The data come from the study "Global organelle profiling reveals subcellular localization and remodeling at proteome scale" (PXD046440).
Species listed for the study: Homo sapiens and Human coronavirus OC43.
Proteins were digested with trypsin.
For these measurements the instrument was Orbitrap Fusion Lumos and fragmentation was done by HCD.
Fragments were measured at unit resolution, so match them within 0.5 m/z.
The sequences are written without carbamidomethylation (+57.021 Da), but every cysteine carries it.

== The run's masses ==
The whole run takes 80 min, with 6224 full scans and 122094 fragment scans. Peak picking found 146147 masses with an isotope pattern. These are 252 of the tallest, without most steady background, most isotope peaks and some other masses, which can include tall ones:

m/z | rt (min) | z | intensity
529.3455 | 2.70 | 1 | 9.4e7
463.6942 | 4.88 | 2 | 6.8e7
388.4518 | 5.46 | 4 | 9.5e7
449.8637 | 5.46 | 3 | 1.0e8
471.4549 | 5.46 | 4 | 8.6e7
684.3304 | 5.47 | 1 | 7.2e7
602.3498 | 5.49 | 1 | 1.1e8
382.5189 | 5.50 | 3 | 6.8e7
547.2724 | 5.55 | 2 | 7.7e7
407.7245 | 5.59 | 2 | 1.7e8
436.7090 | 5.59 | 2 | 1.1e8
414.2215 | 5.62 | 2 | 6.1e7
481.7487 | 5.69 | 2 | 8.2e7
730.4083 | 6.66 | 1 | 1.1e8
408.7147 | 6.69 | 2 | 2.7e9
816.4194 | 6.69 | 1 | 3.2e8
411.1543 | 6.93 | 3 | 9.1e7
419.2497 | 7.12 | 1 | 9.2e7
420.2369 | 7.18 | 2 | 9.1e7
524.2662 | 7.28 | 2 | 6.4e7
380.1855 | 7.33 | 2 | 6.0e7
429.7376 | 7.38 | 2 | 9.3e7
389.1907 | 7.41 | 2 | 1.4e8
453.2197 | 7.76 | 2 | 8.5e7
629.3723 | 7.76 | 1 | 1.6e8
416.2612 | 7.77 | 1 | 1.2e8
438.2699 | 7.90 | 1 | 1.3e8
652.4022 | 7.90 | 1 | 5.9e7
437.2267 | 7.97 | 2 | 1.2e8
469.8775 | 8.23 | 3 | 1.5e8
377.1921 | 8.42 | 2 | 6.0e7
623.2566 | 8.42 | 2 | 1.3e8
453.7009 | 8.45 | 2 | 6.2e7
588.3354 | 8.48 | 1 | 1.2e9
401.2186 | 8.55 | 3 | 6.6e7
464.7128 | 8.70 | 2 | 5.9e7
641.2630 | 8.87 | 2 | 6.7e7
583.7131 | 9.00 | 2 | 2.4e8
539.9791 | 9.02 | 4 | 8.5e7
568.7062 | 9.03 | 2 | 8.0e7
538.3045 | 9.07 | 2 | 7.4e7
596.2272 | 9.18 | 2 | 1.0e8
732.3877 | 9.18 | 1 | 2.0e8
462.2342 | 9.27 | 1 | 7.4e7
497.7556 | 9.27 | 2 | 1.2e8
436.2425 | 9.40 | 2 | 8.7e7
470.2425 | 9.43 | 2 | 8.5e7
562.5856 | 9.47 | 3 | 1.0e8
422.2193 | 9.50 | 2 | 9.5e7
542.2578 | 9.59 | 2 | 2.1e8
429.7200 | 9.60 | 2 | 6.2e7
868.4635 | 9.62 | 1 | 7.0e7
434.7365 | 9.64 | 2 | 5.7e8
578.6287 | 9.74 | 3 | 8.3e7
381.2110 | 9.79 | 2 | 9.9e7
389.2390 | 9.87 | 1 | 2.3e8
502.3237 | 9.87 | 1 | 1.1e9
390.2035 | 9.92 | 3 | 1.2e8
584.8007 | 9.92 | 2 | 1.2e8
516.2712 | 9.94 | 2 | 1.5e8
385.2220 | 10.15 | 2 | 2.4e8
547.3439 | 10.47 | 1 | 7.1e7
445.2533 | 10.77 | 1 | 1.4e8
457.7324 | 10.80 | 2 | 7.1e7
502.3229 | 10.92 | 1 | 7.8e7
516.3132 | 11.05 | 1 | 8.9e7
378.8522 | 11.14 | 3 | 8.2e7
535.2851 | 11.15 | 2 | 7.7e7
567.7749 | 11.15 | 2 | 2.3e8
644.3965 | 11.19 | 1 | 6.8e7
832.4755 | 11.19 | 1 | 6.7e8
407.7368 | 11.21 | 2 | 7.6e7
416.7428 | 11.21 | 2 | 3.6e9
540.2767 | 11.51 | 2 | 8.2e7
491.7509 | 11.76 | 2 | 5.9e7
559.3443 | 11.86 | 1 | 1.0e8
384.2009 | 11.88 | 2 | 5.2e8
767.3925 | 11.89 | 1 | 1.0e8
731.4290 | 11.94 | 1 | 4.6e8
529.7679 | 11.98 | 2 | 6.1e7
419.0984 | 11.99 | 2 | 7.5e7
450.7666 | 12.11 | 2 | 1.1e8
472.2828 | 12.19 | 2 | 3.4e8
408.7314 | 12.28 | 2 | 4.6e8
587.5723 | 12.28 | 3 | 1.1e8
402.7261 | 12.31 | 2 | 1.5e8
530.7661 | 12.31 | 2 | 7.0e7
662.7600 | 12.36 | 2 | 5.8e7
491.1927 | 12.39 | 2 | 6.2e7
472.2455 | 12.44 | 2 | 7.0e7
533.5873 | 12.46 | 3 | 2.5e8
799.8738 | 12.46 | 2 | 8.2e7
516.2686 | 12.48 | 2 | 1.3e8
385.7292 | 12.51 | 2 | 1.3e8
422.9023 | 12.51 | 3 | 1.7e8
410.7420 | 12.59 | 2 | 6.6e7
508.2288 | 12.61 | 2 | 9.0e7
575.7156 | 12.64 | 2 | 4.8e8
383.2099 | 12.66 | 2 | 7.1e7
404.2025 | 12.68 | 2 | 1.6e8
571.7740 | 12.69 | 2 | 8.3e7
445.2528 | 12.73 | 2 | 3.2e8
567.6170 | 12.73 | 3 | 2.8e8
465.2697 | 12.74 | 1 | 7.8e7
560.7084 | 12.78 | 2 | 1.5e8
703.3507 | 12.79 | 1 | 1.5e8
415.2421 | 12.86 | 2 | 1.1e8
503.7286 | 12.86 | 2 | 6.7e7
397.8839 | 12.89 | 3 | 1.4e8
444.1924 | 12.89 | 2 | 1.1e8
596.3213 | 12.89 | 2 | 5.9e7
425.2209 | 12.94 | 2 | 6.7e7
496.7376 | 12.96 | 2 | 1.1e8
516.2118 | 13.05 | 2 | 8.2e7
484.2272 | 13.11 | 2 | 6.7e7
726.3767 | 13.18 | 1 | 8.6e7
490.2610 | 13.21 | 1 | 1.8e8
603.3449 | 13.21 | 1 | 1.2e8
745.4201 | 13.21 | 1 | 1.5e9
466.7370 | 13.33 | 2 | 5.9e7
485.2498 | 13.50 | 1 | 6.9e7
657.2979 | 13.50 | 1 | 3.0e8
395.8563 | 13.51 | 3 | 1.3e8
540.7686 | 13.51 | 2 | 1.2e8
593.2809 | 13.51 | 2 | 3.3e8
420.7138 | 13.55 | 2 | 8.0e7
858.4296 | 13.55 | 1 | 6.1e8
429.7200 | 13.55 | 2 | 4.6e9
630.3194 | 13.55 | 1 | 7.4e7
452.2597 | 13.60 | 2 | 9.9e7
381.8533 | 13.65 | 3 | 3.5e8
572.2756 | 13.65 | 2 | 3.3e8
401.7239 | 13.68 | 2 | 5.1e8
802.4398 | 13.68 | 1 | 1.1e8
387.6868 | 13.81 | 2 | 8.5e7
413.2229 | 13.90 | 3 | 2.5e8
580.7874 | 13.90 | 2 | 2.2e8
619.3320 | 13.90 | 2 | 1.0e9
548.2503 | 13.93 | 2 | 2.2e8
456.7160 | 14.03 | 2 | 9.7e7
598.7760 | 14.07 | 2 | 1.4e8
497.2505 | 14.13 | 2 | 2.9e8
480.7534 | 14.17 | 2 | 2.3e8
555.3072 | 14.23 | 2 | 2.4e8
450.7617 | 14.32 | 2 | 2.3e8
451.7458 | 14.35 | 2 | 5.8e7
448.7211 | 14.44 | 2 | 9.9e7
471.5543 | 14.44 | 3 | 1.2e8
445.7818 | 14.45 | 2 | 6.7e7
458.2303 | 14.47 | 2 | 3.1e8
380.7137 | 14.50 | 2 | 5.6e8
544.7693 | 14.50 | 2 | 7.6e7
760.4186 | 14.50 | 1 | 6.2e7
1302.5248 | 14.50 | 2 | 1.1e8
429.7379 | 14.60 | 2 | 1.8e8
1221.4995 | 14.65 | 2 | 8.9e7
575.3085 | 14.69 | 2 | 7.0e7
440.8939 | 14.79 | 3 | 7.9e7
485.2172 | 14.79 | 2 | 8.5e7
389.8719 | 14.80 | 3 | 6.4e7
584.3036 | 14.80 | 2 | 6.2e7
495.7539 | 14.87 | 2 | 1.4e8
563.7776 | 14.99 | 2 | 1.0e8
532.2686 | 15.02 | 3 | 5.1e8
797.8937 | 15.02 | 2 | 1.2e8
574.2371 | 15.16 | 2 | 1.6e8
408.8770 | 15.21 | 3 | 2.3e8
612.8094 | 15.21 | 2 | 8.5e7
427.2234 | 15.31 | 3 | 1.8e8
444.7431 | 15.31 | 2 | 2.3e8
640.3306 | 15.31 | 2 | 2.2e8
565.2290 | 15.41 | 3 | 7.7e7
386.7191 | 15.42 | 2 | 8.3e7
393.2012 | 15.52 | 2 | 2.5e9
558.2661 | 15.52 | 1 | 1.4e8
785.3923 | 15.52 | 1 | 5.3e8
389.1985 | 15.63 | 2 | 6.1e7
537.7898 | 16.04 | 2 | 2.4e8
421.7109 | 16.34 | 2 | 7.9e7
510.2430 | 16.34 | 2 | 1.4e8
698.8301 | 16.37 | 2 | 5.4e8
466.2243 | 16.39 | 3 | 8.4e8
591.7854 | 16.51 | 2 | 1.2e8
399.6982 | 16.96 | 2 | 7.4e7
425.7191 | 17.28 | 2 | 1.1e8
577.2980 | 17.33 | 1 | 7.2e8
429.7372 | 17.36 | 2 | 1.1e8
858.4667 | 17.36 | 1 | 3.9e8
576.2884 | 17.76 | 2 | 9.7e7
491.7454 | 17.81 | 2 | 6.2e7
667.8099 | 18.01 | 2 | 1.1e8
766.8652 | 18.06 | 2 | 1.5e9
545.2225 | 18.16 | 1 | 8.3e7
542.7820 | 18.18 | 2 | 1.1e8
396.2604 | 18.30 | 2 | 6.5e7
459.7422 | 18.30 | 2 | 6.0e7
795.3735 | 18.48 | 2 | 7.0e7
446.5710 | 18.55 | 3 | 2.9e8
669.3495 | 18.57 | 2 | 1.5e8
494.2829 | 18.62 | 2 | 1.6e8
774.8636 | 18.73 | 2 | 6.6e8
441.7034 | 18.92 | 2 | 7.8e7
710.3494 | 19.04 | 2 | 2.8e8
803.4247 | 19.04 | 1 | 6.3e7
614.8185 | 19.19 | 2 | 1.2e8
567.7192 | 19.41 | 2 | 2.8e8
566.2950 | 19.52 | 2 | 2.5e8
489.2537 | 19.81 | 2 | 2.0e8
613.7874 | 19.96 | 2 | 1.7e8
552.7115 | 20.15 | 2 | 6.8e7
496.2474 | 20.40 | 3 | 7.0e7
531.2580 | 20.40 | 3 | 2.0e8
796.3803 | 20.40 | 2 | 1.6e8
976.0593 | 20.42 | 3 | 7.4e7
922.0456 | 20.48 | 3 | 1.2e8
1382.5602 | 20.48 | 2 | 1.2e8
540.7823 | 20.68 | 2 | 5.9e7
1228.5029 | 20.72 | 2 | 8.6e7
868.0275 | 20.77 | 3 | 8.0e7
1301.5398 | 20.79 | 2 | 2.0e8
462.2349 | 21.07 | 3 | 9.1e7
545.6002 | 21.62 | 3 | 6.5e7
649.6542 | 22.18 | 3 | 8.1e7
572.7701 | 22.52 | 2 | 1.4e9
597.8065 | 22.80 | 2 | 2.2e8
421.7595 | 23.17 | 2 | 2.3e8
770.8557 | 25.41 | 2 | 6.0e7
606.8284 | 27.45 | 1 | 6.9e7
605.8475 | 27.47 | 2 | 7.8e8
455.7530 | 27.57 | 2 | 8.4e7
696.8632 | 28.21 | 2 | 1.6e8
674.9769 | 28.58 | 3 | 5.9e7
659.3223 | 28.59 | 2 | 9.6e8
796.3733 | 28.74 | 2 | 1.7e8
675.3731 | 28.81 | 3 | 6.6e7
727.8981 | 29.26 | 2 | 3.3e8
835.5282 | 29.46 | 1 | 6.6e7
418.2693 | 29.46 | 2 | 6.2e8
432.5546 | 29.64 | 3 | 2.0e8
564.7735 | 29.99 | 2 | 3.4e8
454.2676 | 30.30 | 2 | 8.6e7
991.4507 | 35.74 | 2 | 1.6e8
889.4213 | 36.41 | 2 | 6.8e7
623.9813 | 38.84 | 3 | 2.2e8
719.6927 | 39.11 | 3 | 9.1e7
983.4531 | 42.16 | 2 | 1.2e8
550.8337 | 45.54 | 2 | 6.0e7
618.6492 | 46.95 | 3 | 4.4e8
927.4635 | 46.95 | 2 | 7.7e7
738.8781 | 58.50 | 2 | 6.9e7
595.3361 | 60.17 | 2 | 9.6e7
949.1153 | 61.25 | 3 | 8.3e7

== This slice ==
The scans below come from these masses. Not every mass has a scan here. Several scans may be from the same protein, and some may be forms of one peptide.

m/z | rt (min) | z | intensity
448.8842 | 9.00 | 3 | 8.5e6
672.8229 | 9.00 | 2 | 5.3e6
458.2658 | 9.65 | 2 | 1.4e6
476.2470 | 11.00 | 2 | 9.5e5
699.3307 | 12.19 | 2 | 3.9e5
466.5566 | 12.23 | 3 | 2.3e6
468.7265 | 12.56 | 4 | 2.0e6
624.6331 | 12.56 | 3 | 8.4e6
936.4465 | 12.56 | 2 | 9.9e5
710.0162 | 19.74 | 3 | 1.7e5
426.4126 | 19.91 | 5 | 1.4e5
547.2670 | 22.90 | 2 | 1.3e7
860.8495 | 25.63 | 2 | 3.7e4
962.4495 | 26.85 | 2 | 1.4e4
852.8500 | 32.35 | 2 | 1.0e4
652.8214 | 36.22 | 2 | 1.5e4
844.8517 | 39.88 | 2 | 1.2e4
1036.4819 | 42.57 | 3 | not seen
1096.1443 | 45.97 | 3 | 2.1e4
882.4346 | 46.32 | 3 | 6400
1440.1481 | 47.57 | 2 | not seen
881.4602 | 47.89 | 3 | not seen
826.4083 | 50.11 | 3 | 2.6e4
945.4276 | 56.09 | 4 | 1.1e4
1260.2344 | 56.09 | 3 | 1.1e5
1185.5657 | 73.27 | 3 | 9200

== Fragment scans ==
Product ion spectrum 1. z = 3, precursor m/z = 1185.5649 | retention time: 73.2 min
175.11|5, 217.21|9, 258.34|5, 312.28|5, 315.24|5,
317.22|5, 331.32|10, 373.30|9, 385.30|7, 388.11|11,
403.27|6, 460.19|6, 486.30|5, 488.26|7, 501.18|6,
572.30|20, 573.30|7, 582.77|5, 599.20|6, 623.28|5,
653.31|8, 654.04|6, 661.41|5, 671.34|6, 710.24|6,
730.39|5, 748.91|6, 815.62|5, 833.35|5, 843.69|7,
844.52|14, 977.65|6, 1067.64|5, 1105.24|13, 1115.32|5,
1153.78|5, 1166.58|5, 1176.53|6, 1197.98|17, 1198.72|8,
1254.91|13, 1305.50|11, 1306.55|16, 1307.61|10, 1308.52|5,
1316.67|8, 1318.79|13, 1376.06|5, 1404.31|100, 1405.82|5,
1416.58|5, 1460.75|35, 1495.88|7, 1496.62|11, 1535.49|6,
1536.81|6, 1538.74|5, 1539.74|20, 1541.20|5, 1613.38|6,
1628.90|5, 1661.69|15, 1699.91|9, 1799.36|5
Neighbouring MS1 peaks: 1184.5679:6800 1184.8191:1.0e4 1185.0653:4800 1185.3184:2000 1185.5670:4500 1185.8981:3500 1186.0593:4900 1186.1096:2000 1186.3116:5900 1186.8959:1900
Proposed peptide: MTPFSAIGLELWSMTSDIFFDN(+0.98)FIICADRR
Reliability: possible
Source protein: Calnexin (CANX, P27824), if the peptide is right
Fragment ions: 175.11 -> y(1)+, 312.28 -> b(3)-H2O+, 331.32 -> y(2)+, 730.39 -> b(7)-H2O+, 833.35 -> b(15)++, 844.52 -> y(13)++, 1105.24 -> y(18)++, 1197.98 -> y(19)++, 1254.91 -> y(20)++, 1318.79 -> a(12)+ or y(21)++, 1404.31 -> y(23)++, 1405.82 -> a(13)+, 1460.75 -> y(24)++, 1496.62 -> y(25)++, 1536.81 -> a(14)+, 1539.74 -> y(26)++, 1661.69 -> y(28)++

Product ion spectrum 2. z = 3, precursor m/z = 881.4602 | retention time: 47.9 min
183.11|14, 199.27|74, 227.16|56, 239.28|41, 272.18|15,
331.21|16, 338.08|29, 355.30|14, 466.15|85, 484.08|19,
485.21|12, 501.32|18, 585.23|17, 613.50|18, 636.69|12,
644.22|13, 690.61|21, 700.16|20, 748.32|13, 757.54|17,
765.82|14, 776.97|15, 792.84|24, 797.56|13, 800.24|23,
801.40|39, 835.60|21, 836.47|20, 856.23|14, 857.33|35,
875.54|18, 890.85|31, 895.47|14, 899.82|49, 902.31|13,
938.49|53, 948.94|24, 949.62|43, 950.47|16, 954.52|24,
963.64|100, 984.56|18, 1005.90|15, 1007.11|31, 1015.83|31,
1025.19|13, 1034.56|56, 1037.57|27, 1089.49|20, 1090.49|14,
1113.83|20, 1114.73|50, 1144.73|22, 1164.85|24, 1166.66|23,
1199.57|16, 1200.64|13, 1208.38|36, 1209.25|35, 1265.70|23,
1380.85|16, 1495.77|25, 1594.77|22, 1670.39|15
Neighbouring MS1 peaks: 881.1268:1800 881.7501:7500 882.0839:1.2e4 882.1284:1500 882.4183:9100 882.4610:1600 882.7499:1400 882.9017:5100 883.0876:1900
Proposed peptide: LLSTCGLVQSVELQ(+0.98)EKPDLAESPK
Reliability: possible
Other candidates: LLSTCGLVQ(+0.98)SVELQEKPDLAESPK - possible
Positional isomers that this scan does not fully resolve.
Source protein: Ribosomal RNA-processing protein 7 homolog A (RRP7A, Q9Y3A4)
Fragment ions, taking the likeliest candidate: 199.27 -> a(2)+, 227.16 -> b(2)+, 331.21 -> y(3)+, 644.22 -> y(6)+ or b(12)++, 765.82 -> b(14)++, 792.84 -> y(14)++, 856.23 -> y(8)+, 875.54 -> parent-H2O+++, 899.82 -> y(16)++, 949.62 -> y(17)++, 954.52 -> b(9)-H2O+, 984.56 -> y(9)+, 1005.90 -> y(18)++, 1034.56 -> y(19)++, 1114.73 -> y(20)++, 1208.38 -> y(22)++

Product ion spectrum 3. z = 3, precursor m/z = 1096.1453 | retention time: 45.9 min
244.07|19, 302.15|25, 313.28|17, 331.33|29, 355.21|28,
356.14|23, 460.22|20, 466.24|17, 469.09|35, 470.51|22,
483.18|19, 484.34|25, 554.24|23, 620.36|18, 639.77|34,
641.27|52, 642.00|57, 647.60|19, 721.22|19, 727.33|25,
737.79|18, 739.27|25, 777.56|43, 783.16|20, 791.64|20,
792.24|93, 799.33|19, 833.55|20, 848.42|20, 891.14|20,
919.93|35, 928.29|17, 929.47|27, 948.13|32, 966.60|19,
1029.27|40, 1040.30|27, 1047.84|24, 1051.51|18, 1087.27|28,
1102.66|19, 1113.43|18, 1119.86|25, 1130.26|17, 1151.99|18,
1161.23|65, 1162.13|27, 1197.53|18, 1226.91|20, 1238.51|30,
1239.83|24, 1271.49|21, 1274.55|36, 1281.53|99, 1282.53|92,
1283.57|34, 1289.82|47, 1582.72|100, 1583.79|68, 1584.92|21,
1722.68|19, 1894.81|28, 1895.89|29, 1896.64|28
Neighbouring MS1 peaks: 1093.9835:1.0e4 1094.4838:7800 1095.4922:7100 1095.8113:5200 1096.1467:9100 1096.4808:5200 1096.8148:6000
Proposed peptide: GADSFCTPEPESLGPGTPGFPEQ(+0.98)EEDELHR
Reliability: unlikely
Source protein: Anion exchange protein 2 (SLC4A2, P04920), if the peptide is right
Fragment ions: 244.07 -> b(3)+, 313.28 -> b(4)-H2O+, 331.33 -> b(4)+, 460.22 -> b(5)-H2O+, 554.24 -> y(4)+, 620.36 -> b(6)-H2O+, 639.77 -> b(12)++, 642.00 -> y(10)++, 721.22 -> b(7)-H2O+, 739.27 -> b(7)+, 919.93 -> y(16)++, 929.47 -> b(19)++, 948.13 -> y(17)++, 1051.51 -> b(21)++, 1113.43 -> y(20)++, 1274.55 -> y(23)++

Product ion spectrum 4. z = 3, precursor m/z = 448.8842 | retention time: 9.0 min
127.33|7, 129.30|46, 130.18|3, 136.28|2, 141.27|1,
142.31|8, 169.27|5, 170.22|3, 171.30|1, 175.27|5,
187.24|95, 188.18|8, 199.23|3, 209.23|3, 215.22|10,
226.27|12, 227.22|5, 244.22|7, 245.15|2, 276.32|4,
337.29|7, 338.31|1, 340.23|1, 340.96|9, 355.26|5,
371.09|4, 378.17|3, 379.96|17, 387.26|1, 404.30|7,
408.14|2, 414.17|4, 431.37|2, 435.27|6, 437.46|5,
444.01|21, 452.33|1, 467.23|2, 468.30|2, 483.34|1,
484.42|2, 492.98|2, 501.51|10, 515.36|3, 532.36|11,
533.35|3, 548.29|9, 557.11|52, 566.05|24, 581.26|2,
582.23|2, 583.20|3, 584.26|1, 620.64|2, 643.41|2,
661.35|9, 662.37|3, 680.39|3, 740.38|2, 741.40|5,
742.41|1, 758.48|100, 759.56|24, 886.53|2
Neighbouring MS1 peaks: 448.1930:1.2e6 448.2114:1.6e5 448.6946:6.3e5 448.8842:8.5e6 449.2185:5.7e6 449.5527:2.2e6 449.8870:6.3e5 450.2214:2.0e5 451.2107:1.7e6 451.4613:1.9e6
Proposed peptide: DVEDKPEQQTR
Reliability: confident
Source protein: Centriole, cilia and spindle-associated protein (CCSAP, Q6IQ19)
Fragment ions: 175.27 -> y(1)+, 187.24 -> a(2)+, 215.22 -> b(2)+, 276.32 -> y(2)+, 379.96 -> y(6)++, 404.30 -> y(3)+, 444.01 -> y(7)++, 501.51 -> y(8)++, 515.36 -> y(4)-NH3+, 532.36 -> y(4)+, 533.35 -> y(4)+ isotope, 557.11 -> y(9)-H2O++, 566.05 -> y(9)++, 661.35 -> y(5)+, 662.37 -> y(5)+ isotope, 741.40 -> y(6)-NH3+, 742.41 -> y(6)-NH3+ isotope, 758.48 -> y(6)+, 759.56 -> y(6)+ isotope, 886.53 -> y(7)+

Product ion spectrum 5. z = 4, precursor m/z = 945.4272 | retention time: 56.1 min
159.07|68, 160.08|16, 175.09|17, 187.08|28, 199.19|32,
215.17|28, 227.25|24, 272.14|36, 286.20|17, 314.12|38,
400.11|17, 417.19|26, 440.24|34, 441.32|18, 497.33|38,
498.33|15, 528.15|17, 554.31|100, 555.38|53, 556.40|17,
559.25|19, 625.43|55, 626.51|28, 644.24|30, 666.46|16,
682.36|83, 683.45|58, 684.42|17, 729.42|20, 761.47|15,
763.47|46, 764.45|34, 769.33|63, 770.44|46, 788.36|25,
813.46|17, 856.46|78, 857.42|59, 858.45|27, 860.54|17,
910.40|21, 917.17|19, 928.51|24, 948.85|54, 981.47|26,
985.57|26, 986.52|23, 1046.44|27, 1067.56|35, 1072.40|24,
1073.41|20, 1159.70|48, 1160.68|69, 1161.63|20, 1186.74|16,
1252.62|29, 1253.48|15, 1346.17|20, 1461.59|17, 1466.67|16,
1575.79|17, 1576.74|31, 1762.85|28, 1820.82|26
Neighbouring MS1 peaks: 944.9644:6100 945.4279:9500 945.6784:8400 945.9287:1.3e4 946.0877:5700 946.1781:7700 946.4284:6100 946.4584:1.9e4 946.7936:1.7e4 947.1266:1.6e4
Proposed peptide: LLEQAHAPWLWDDWGPAGSSEDSASSESSGAGGPAPR
Reliability: confident
Source protein: Centriole, cilia and spindle-associated protein (CCSAP, Q6IQ19)
Fragment ions: 159.07 -> imm. W, 175.09 -> y(1)+, 199.19 -> a(2)+, 227.25 -> b(2)+, 272.14 -> y(2)+, 440.24 -> y(4)+, 497.33 -> y(5)+, 498.33 -> y(5)+ isotope, 554.31 -> y(6)+, 625.43 -> y(7)+, 626.51 -> y(7)+ isotope, 682.36 -> y(8)+, 763.47 -> b(7)+, 769.33 -> y(9)+, 788.36 -> b(13)++, 856.46 -> y(10)+, 860.54 -> b(8)+, 985.57 -> y(11)+, 1046.44 -> b(9)+, 1072.40 -> y(12)+, 1073.41 -> y(12)+ isotope, 1159.70 -> b(10)+ or y(13)+, 1575.79 -> b(13)+

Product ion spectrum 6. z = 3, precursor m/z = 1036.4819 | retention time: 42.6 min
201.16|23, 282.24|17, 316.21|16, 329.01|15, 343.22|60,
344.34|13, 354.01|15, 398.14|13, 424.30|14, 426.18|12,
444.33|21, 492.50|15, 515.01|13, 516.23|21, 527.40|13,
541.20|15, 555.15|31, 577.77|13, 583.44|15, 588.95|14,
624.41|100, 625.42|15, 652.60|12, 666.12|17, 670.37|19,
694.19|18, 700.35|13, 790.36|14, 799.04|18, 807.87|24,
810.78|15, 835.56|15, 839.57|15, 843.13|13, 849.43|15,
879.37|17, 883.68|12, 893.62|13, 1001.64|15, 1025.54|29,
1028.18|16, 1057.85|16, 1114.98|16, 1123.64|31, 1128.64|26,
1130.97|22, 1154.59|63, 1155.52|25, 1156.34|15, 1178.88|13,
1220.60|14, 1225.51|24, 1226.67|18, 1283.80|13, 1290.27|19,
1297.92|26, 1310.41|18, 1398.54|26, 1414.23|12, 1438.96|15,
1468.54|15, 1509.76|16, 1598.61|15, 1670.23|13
Proposed peptide: ARGAPEEQDAEAGDAEAEDAEDAALPALPVK isolated at M+1
Reliability: probable
Source protein: Centriole, cilia and spindle-associated protein (CCSAP, Q6IQ19)
Fragment ions: 343.22 -> y(3)+, 527.40 -> y(5)+, 577.77 -> b(11)++, 624.41 -> y(6)+, 625.42 -> y(6)+ isotope, 790.36 -> b(16)-H2O++, 1025.54 -> b(10)+, 1123.64 -> y(11)+, 1154.59 -> b(11)+, 1155.52 -> b(11)+ isotope, 1225.51 -> b(12)+, 1226.67 -> b(12)+ isotope, 1468.54 -> b(15)+, 1509.76 -> y(15)+

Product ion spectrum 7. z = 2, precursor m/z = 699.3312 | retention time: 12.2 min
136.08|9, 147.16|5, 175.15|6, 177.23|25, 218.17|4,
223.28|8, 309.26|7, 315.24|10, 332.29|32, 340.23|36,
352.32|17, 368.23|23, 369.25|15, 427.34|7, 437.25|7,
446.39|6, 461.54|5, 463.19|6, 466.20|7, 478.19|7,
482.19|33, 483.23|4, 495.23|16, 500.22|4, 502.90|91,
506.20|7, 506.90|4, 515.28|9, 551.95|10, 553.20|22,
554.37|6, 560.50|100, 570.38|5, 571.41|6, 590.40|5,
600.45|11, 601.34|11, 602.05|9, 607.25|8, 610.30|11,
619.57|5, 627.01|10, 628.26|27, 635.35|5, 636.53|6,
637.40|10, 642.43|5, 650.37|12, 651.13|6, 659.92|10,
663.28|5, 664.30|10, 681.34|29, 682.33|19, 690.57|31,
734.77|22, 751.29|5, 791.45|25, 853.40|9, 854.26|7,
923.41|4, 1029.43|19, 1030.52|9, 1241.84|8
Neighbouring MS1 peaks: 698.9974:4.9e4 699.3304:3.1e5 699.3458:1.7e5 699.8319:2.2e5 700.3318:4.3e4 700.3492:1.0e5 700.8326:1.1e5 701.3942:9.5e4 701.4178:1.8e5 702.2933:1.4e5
Proposed peptide: YDDGRGPPGNPPR
Reliability: confident
Source protein: Selenoprotein K (SELENOK, Q9Y6D0)
Fragment ions: 175.15 -> y(1)+, 352.32 -> y(3)-NH3+, 369.25 -> y(3)+, 466.20 -> y(4)-NH3+, 502.90 -> y(10)++, 515.28 -> b(10)++, 560.50 -> y(11)++, 607.25 -> b(5)+, 637.40 -> y(6)+, 664.30 -> b(6)+, 690.57 -> parent-H2O++, 791.45 -> y(8)+, 1029.43 -> b(10)+, 1030.52 -> b(10)+ isotope

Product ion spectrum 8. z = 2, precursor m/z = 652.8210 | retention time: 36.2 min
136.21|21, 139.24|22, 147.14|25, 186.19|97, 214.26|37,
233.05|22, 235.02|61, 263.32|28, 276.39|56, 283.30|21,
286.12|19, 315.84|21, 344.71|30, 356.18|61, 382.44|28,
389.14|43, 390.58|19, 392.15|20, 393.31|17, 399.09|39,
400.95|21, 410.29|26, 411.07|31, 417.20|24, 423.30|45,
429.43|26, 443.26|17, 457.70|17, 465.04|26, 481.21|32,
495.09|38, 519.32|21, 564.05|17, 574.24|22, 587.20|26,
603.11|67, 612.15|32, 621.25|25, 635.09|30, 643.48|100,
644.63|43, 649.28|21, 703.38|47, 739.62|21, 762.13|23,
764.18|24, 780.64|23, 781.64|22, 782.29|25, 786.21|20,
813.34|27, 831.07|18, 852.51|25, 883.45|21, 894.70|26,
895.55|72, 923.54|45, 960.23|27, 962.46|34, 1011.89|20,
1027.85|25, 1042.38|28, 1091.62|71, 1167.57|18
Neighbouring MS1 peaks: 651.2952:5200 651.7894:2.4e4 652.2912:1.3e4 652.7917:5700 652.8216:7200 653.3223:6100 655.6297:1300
Proposed peptide: HPFALYGWGEK
Reliability: confident
Source protein: Centriole, cilia and spindle-associated protein (CCSAP, Q6IQ19)
Fragment ions: 136.21 -> imm. Y, 147.14 -> y(1)+, 235.02 -> b(2)+, 276.39 -> y(2)+, 382.44 -> b(3)+, 519.32 -> y(4)+, 739.62 -> y(6)+, 852.51 -> y(7)+, 923.54 -> y(8)+, 1167.57 -> y(10)+

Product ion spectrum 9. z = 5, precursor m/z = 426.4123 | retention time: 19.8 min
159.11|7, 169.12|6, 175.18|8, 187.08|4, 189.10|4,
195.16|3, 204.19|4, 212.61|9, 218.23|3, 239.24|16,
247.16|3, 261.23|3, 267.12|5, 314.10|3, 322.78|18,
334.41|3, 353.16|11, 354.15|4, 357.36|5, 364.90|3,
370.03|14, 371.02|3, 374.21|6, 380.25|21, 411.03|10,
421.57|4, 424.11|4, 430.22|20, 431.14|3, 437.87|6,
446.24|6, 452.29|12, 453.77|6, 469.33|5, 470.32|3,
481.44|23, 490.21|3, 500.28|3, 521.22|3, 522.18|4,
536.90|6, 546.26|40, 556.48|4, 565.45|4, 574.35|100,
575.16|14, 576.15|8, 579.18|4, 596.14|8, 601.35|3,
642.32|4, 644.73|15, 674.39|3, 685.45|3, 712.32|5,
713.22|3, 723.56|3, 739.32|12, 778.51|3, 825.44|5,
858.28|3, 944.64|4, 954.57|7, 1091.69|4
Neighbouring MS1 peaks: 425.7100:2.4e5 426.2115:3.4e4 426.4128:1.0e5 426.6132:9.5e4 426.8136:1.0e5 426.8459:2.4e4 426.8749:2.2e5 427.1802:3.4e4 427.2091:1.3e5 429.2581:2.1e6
Proposed peptide: THNVCASAPVHEIHESALR
Reliability: confident
Source protein: Centriole, cilia and spindle-associated protein (CCSAP, Q6IQ19)
Fragment ions: 175.18 -> y(1)+, 239.24 -> b(2)+, 353.16 -> b(3)+, 354.15 -> b(3)+ isotope, 430.22 -> y(11)+++, 446.24 -> y(4)+, 452.29 -> b(4)+, 546.26 -> y(9)++, 644.73 -> y(11)++, 723.56 -> y(13)++, 825.44 -> y(7)+, 954.57 -> y(8)+, 1091.69 -> y(9)+

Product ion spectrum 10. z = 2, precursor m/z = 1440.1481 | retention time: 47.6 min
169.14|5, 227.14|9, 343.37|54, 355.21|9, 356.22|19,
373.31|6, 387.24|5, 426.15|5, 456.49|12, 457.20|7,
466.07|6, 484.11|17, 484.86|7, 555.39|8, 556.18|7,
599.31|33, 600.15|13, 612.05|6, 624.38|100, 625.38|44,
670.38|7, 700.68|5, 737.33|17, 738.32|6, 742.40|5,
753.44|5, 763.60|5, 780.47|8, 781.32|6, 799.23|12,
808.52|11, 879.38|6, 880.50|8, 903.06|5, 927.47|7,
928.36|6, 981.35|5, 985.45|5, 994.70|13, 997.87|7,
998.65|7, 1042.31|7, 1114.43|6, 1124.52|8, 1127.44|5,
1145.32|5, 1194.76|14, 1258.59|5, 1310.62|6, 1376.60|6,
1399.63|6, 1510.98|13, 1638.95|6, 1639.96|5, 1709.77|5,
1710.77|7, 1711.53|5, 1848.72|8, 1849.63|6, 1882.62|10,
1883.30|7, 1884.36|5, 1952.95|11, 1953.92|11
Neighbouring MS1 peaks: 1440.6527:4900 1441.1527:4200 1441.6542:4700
Proposed peptide: GAPEEQDAEAGDAEAEDAEDAALPALPVK
Reliability: confident
Source protein: Centriole, cilia and spindle-associated protein (CCSAP, Q6IQ19)
Fragment ions: 343.37 -> y(3)+, 355.21 -> b(4)+, 456.49 -> y(4)+, 466.07 -> b(5)-H2O+, 484.11 -> b(5)+, 624.38 -> y(6)+, 625.38 -> y(6)+ isotope, 737.33 -> y(7)+, 738.32 -> y(7)+ isotope, 780.47 -> b(8)-H2O+, 808.52 -> y(8)+, 927.47 -> b(9)+, 981.35 -> b(10)-NH3+, 994.70 -> y(10)+, 998.65 -> b(10)+, 1194.76 -> y(12)+, 1638.95 -> y(16)+, 1639.96 -> y(16)+ isotope, 1709.77 -> y(17)+, 1952.95 -> y(20)+, 1953.92 -> y(20)+ isotope

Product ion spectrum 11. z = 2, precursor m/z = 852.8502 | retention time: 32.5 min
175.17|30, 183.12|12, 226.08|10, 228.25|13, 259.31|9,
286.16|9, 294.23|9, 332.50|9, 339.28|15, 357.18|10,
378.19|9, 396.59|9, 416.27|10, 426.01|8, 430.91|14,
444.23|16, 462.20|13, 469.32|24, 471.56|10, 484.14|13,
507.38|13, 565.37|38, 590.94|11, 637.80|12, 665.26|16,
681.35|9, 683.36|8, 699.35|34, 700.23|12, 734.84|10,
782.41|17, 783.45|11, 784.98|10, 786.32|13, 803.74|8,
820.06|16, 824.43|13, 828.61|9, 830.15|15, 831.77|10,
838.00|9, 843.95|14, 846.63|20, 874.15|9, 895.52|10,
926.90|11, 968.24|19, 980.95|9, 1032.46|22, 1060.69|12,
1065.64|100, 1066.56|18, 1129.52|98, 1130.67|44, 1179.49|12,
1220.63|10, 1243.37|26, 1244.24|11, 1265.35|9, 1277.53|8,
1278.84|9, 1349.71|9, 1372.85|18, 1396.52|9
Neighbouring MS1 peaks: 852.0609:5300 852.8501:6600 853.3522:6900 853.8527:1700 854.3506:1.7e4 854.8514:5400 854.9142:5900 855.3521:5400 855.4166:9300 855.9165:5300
Proposed peptide: ASSSENPWM(+15.99)TEYMR
Reliability: confident
Source protein: Centriole, cilia and spindle-associated protein (CCSAP, Q6IQ19)
Fragment ions: 175.17 -> y(1)+, 444.23 -> b(5)-H2O+, 462.20 -> b(5)+, 469.32 -> y(3)+, 565.37 -> y(8)++, 681.35 -> y(5)-H2O+, 699.35 -> y(5)+, 700.23 -> y(5)+ isotope, 843.95 -> parent-H2O++, 1032.46 -> y(7)+, 1129.52 -> y(8)+, 1130.67 -> y(8)+ isotope

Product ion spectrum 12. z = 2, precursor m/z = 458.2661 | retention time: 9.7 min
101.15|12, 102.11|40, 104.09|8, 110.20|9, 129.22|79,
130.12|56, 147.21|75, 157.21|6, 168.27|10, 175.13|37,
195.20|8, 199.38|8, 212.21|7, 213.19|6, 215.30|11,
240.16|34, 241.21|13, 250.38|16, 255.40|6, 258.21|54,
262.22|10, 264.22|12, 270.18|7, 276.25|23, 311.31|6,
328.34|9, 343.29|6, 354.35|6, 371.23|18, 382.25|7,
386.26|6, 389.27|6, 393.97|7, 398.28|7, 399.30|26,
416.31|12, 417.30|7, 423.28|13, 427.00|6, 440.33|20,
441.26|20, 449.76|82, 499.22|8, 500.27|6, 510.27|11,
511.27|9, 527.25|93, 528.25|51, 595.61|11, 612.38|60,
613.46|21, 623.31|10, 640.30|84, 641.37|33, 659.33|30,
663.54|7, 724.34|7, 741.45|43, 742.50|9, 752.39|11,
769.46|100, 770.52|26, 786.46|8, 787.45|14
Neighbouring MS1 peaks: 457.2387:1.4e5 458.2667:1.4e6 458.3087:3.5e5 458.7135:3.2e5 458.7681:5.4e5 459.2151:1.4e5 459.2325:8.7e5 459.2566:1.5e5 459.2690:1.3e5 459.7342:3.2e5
Proposed peptide: RLEQLEK
Reliability: likely
Fragment ions: 129.22 -> a(1)+, 147.21 -> y(1)+, 270.18 -> b(2)+, 276.25 -> y(2)+, 371.23 -> a(3)+ or y(3)-H2O+, 382.25 -> b(3)-NH3+, 389.27 -> y(3)+, 399.30 -> b(3)+, 510.27 -> b(4)-NH3+, 527.25 -> b(4)+, 623.31 -> b(5)-NH3+, 640.30 -> b(5)+, 641.37 -> b(5)+ isotope, 752.39 -> b(6)-NH3+, 769.46 -> b(6)+, 770.52 -> b(6)+ isotope

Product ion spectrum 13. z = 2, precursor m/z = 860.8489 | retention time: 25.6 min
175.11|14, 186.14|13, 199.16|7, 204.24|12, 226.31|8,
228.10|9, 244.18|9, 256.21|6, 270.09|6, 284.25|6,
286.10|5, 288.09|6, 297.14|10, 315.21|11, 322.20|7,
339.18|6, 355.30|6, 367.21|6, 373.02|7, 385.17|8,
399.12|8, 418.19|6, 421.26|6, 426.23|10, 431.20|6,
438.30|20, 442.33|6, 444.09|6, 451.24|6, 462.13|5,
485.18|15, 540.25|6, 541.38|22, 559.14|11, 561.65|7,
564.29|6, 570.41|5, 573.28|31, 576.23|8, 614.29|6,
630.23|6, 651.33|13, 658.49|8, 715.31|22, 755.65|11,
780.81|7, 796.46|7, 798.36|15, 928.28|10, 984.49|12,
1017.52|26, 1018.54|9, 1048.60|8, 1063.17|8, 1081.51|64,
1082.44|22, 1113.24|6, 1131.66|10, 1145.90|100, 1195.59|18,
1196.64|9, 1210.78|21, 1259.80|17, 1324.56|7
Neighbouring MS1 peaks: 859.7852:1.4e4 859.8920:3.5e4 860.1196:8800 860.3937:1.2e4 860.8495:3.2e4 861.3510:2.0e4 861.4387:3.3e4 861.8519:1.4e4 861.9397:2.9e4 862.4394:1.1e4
Relative to scan 11, this peptide measures about 16.00 Da heavier. Recurring here: that scan's b(5)+ and y(1)+. Shifted by that mass, divided by the ion's charge: scan 11's y(3)+ to 485.18, y(5)+ to 715.31, y(7)+ to 1048.60, y(8)++ to 573.28.
Proposed peptide: ASSSENPWM(+15.99)TEYM(+15.99)R
Reliability: confident
Source protein: Centriole, cilia and spindle-associated protein (CCSAP, Q6IQ19)
Fragment ions: 175.11 -> y(1)+, 228.10 -> b(3)-H2O+, 315.21 -> b(4)-H2O+, 322.20 -> y(2)+, 444.09 -> b(5)-H2O+, 462.13 -> b(5)+, 485.18 -> y(3)+, 559.14 -> b(6)-NH3+, 564.29 -> y(8)-H2O++, 573.28 -> y(8)++, 576.23 -> b(6)+, 614.29 -> y(4)+, 630.23 -> y(9)++, 715.31 -> y(5)+, 1048.60 -> y(7)+

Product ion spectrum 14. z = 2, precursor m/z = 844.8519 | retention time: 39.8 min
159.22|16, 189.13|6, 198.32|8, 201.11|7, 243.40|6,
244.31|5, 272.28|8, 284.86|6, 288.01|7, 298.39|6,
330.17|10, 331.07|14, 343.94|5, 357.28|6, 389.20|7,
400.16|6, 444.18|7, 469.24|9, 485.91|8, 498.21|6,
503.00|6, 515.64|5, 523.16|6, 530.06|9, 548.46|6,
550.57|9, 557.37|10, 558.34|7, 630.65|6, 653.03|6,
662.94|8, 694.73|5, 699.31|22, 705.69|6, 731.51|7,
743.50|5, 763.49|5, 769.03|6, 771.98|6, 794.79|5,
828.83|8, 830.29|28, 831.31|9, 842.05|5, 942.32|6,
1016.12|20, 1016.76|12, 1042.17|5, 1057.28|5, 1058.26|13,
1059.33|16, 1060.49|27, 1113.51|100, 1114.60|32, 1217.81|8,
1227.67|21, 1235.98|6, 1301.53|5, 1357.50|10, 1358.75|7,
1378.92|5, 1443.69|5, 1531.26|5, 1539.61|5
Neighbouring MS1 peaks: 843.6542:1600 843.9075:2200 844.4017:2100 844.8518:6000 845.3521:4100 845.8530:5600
Relative to scan 11, the neutral mass is about 16.00 Da lighter. The peaks in common include that scan's y(3)+ and y(5)+. Shifted by that mass, divided by the ion's charge: scan 11's y(8)+ to 1113.51, y(8)++ to 557.37.
Proposed peptide: ASSSENPWMTEYMR
Reliability: confident
Source protein: Centriole, cilia and spindle-associated protein (CCSAP, Q6IQ19)
Fragment ions: 444.18 -> b(5)-H2O+, 469.24 -> y(3)+, 557.37 -> y(8)++, 699.31 -> y(5)+, 830.29 -> y(6)+, 831.31 -> y(6)+ isotope, 1113.51 -> y(8)+, 1114.60 -> y(8)+ isotope, 1227.67 -> y(9)+, 1443.69 -> y(11)+

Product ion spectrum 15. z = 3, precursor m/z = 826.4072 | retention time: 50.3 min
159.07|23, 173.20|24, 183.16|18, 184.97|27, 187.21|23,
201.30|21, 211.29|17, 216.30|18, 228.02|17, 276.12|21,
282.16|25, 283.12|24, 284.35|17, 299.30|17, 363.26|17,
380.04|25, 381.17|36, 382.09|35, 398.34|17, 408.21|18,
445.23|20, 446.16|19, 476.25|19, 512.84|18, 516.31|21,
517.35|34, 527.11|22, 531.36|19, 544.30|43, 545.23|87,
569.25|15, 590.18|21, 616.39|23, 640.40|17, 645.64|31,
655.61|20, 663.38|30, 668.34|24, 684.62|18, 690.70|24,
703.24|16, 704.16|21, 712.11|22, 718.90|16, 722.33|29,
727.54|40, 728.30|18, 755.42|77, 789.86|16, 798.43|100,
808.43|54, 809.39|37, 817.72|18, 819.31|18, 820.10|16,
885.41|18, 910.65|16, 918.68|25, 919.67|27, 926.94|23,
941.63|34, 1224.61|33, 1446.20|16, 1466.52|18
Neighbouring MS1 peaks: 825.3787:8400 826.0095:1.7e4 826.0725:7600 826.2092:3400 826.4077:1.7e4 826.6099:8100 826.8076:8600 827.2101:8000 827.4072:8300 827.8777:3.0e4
Proposed peptide: RLEWVAYISN(+0.98)GGGSTYYPDTVK
Reliability: unlikely
Other candidates: RLEWVAYISNGGGSTYYPDTVK isolated at M+1 - unlikely
Deamidation and a 13C precursor both add about 1 Da.
Fragment ions, taking the likeliest candidate: 159.07 -> imm. W, 381.17 -> b(3)-H2O+, 445.23 -> y(4)-NH3+, 516.31 -> b(8)++, 645.64 -> b(11)++, 703.24 -> b(13)++, 722.33 -> y(6)+, 755.42 -> b(6)+, 885.41 -> y(7)+, 918.68 -> b(7)+

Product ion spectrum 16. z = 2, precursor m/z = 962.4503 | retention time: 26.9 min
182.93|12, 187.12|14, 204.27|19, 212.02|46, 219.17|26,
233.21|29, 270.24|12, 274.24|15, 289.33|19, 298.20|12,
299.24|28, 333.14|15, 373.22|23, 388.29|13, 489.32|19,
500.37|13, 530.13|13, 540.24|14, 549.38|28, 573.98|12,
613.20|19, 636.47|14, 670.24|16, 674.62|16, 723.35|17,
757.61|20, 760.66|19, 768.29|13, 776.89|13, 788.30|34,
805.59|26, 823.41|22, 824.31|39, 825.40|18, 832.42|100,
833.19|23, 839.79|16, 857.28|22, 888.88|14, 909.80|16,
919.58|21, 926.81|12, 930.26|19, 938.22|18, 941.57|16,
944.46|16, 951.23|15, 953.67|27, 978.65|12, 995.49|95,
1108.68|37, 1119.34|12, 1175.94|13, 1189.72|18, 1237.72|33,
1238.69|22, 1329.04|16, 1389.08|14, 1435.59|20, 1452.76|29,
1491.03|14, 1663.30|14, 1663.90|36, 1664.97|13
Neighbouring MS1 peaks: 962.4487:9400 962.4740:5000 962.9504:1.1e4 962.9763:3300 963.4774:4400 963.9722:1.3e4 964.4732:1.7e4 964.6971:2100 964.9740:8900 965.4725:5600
Proposed peptide: FLPNSQELGNTSSSEGEK
Reliability: confident
Source protein: Transmembrane protein 131 (TMEM131, Q92545)
Fragment ions: 233.21 -> a(2)+, 333.14 -> y(3)+, 549.38 -> y(5)+, 636.47 -> y(6)+, 670.24 -> b(6)-NH3+, 723.35 -> y(7)+, 824.31 -> y(8)+, 825.40 -> y(8)+ isotope, 832.42 -> y(16)++, 953.67 -> parent-H2O++, 995.49 -> y(10)+, 1108.68 -> y(11)+, 1237.72 -> y(12)+, 1238.69 -> y(12)+ isotope, 1452.76 -> y(14)+, 1663.90 -> y(16)+, 1664.97 -> y(16)+ isotope

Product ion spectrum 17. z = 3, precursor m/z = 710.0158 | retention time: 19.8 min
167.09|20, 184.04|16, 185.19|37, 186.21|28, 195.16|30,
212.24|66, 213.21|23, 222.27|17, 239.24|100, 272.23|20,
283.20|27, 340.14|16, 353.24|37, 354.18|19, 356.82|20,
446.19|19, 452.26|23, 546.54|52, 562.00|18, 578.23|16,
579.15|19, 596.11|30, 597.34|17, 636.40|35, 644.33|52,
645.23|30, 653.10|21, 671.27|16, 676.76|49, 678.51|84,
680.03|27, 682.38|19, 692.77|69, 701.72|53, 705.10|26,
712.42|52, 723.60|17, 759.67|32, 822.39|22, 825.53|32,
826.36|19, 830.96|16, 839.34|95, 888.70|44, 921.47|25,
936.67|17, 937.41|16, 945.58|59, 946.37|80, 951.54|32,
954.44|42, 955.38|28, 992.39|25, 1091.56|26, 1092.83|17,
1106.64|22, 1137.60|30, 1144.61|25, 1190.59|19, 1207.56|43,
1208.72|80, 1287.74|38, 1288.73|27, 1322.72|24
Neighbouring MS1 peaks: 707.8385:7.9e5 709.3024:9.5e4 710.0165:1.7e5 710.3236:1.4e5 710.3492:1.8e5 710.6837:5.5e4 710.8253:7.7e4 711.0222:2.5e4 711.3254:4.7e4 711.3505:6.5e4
The same neutral mass as scan 9, at another charge and at about the same time. The peaks in common include that scan's b(4)+, y(4)+, y(7)+, y(8)+, y(9)+, y(9)++, y(11)++ and y(13)++.
Proposed peptide: THNVCASAPVHEIHESALR
Reliability: confident
Source protein: Centriole, cilia and spindle-associated protein (CCSAP, Q6IQ19)
Fragment ions: 239.24 -> b(2)+, 353.24 -> b(3)+, 356.82 -> y(6)++, 446.19 -> y(4)+, 452.26 -> b(4)+, 546.54 -> y(9)++, 562.00 -> b(15)+++, 596.11 -> y(10)++, 644.33 -> y(11)++, 676.76 -> y(18)+++, 680.03 -> y(12)++, 712.42 -> y(6)+, 723.60 -> y(13)++, 825.53 -> y(7)+, 826.36 -> y(7)+ isotope, 839.34 -> y(15)++, 888.70 -> y(16)++, 936.67 -> y(17)-H2O++ or y(8)-H2O+, 945.58 -> y(17)++, 954.44 -> y(8)+, 955.38 -> y(8)+ isotope, 1091.56 -> y(9)+, 1190.59 -> y(10)+, 1287.74 -> y(11)+, 1288.73 -> y(11)+ isotope

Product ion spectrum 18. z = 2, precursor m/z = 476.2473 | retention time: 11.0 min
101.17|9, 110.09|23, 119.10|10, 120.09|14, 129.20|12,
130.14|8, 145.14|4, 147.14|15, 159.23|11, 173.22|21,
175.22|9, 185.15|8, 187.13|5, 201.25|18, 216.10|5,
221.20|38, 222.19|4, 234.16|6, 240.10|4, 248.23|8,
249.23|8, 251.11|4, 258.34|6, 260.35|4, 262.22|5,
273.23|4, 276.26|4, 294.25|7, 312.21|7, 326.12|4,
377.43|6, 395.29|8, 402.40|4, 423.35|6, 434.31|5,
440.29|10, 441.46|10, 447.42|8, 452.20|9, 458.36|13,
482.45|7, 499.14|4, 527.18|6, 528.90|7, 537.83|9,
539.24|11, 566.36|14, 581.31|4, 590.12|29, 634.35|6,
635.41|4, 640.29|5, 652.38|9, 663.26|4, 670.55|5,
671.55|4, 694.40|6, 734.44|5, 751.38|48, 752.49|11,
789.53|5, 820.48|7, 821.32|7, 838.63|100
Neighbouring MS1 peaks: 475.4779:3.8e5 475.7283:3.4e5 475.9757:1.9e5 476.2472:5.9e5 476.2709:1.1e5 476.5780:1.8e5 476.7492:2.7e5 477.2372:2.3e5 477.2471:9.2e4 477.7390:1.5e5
Proposed peptide: ISGQNGTFK
Reliability: confident
Source protein: Serine/threonine-protein kinase VRK2 (VRK2, Q86Y07)
Fragment ions: 120.09 -> imm. F, 129.20 -> y(1)-H2O+, 147.14 -> y(1)+, 173.22 -> a(2)+, 201.25 -> b(2)+, 240.10 -> b(3)-H2O+, 258.34 -> b(3)+, 276.26 -> y(2)-H2O+, 294.25 -> y(2)+, 395.29 -> y(3)+, 434.31 -> y(4)-H2O+, 452.20 -> y(4)+, 539.24 -> b(6)-H2O+, 566.36 -> y(5)+, 640.29 -> b(7)-H2O+, 694.40 -> y(6)+, 734.44 -> y(7)-NH3+, 751.38 -> y(7)+, 752.49 -> y(7)+ isotope, 820.48 -> y(8)-H2O+, 838.63 -> y(8)+

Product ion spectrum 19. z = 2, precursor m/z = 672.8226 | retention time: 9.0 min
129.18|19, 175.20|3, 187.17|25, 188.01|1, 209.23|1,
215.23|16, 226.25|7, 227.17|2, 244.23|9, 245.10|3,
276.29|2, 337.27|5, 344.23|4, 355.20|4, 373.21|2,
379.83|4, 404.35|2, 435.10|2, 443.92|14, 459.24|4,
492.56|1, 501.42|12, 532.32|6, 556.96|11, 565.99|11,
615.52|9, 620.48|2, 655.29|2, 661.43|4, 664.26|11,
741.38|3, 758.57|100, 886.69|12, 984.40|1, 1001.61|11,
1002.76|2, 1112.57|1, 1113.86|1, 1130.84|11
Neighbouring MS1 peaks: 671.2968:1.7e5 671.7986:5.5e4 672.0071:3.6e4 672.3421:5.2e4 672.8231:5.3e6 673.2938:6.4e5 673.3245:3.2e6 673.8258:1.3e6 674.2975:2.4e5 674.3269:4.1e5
Same neutral mass as scan 4, in a different charge state and at about the same time. Recurring here: that scan's y(4)+, y(5)+, y(6)+, y(6)++, y(7)+, y(7)++, y(8)++ and y(9)++.
Proposed peptide: DVEDKPEQQTR
Reliability: confident
Source protein: Centriole, cilia and spindle-associated protein (CCSAP, Q6IQ19)
Fragment ions: 175.20 -> y(1)+, 187.17 -> a(2)+, 215.23 -> b(2)+, 276.29 -> y(2)+, 344.23 -> b(3)+, 379.83 -> y(6)++, 404.35 -> y(3)+, 443.92 -> y(7)++, 459.24 -> b(4)+, 501.42 -> y(8)++, 532.32 -> y(4)+, 556.96 -> y(9)-H2O++, 565.99 -> y(9)++, 615.52 -> y(10)++, 661.43 -> y(5)+, 741.38 -> y(6)-NH3+, 758.57 -> y(6)+, 886.69 -> y(7)+, 1001.61 -> y(8)+, 1002.76 -> y(8)+ isotope

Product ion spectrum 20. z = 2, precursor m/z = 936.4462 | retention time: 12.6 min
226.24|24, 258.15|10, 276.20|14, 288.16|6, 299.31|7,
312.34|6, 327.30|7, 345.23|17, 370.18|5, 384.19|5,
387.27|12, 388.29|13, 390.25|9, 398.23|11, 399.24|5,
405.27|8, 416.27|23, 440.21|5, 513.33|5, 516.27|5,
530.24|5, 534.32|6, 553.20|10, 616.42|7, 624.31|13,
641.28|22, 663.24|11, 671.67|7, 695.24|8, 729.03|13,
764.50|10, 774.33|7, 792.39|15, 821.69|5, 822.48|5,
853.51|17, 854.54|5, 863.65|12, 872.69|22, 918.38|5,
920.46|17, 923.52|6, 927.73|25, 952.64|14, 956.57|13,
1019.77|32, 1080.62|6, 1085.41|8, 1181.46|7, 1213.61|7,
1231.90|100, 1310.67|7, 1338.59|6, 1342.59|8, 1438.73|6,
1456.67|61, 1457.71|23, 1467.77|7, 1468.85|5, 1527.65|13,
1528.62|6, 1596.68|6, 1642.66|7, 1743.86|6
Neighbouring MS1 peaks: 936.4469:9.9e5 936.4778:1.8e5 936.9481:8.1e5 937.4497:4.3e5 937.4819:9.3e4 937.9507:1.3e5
Proposed peptide: KTDAPQPDVKEEEEEK
Reliability: confident
Source protein: Calnexin (CANX, P27824)
Fragment ions: 258.15 -> y(2)-H2O+, 276.20 -> y(2)+, 327.30 -> b(3)-H2O+, 345.23 -> b(3)+, 387.27 -> y(3)-H2O+, 388.29 -> a(4)+ or y(3)-NH3+, 398.23 -> b(4)-H2O+, 405.27 -> y(3)+, 416.27 -> b(4)+, 513.33 -> b(5)+, 516.27 -> y(4)-H2O+, 534.32 -> y(4)+, 616.42 -> y(10)++, 624.31 -> b(6)-NH3+, 641.28 -> b(6)+, 663.24 -> y(5)+, 729.03 -> y(12)++, 764.50 -> y(13)++, 774.33 -> y(6)-H2O+, 792.39 -> y(6)+, 853.51 -> b(8)+, 854.54 -> b(8)+ isotope, 863.65 -> b(15)++ or y(15)-H2O++, 872.69 -> y(15)++, 920.46 -> y(7)+, 927.73 -> parent-H2O++, 952.64 -> b(9)+, 1019.77 -> y(8)+, 1080.62 -> b(10)+, 1213.61 -> y(10)-H2O+, 1231.90 -> y(10)+, 1310.67 -> a(12)+, 1338.59 -> b(12)+, 1342.59 -> y(11)-NH3+, 1438.73 -> y(12)-H2O+, 1456.67 -> y(12)+, 1457.71 -> y(12)+ isotope, 1467.77 -> b(13)+, 1468.85 -> b(13)+ isotope, 1527.65 -> y(13)+, 1528.62 -> y(13)+ isotope, 1596.68 -> b(14)+, 1642.66 -> y(14)+, 1743.86 -> y(15)+

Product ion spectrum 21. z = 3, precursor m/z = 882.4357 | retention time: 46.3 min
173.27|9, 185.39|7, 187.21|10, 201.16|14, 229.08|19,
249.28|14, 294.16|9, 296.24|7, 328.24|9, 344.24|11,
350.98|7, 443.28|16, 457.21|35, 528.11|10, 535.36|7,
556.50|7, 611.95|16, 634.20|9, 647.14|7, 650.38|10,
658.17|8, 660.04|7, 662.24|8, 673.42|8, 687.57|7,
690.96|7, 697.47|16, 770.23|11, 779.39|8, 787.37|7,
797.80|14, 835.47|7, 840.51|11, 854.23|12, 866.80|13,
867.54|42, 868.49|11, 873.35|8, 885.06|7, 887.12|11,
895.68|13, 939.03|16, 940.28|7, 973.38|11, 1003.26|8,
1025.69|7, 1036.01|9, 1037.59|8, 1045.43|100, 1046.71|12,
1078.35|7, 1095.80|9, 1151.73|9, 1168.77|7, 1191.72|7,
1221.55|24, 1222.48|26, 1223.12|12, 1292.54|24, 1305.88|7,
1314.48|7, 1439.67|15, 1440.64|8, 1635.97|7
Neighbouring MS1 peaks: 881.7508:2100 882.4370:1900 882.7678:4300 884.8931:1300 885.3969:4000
Proposed peptide: LDLDVPDSGPPVFAPSNHVSEAQPR isolated at M+1
Reliability: probable
Source protein: Pleckstrin homology domain-containing family O member 2 (PLEKHO2, Q8TD55)
Fragment ions: 229.08 -> b(2)+, 344.24 -> y(6)++, 457.21 -> b(4)+, 770.23 -> y(14)++, 866.80 -> y(16)++, 895.68 -> y(17)++, 939.03 -> y(18)++, 1036.01 -> y(20)-H2O++, 1037.59 -> y(9)+, 1045.43 -> y(20)++, 1221.55 -> y(11)+, 1292.54 -> y(12)+, 1439.67 -> y(13)+, 1440.64 -> y(13)+ isotope, 1635.97 -> y(15)+

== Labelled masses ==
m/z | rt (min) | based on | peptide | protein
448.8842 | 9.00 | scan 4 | DVEDKPEQQTR | CCSAP
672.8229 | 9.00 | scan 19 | DVEDKPEQQTR | CCSAP
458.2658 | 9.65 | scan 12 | RLEQLEK (uncertain) | -
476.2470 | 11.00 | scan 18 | ISGQNGTFK | VRK2
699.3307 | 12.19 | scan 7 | YDDGRGPPGNPPR | SELENOK
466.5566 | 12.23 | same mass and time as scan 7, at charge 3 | YDDGRGPPGNPPR | SELENOK
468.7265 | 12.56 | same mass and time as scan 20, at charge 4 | KTDAPQPDVKEEEEEK | CANX
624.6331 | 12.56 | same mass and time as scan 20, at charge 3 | KTDAPQPDVKEEEEEK | CANX
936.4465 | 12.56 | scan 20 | KTDAPQPDVKEEEEEK | CANX
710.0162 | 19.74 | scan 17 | THNVCASAPVHEIHESALR | CCSAP
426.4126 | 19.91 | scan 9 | THNVCASAPVHEIHESALR | CCSAP
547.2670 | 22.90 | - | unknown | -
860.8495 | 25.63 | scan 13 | ASSSENPWM(+15.99)TEYM(+15.99)R | CCSAP
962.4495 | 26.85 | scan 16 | FLPNSQELGNTSSSEGEK | TMEM131
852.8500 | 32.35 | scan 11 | ASSSENPWM(+15.99)TEYMR | CCSAP
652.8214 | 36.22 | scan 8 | HPFALYGWGEK | CCSAP
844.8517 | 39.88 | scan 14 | ASSSENPWMTEYMR | CCSAP
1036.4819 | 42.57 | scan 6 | ARGAPEEQDAEAGDAEAEDAEDAALPALPVK isolated at M+1 | CCSAP
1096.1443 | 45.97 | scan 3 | GADSFCTPEPESLGPGTPGFPEQ(+0.98)EEDELHR (only a guess) | SLC4A2, if the peptide is right
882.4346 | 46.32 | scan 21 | LDLDVPDSGPPVFAPSNHVSEAQPR isolated at M+1 | PLEKHO2
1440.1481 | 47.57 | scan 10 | GAPEEQDAEAGDAEAEDAEDAALPALPVK | CCSAP
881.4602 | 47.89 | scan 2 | LLSTCGLVQSVELQ(+0.98)EKPDLAESPK (site uncertain) | RRP7A
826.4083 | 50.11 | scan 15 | RLEWVAYISN(+0.98)GGGSTYYPDTVK (only a guess) | -
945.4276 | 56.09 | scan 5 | LLEQAHAPWLWDDWGPAGSSEDSASSESSGAGGPAPR | CCSAP
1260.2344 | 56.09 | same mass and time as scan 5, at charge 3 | LLEQAHAPWLWDDWGPAGSSEDSASSESSGAGGPAPR | CCSAP
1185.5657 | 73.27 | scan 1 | MTPFSAIGLELWSMTSDIFFDN(+0.98)FIICADRR (only a guess) | CANX, if the peptide is right

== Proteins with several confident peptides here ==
- Scans 4, 5, 6, 8, 9, 10, 11, 13, 14, 17 and 19: 7 peptides of Centriole, cilia and spindle-associated protein (CCSAP, Q6IQ19). These scans cover residues 39-75, 97-138, 182-192, 201-219 and 251-264 of its 270 residues.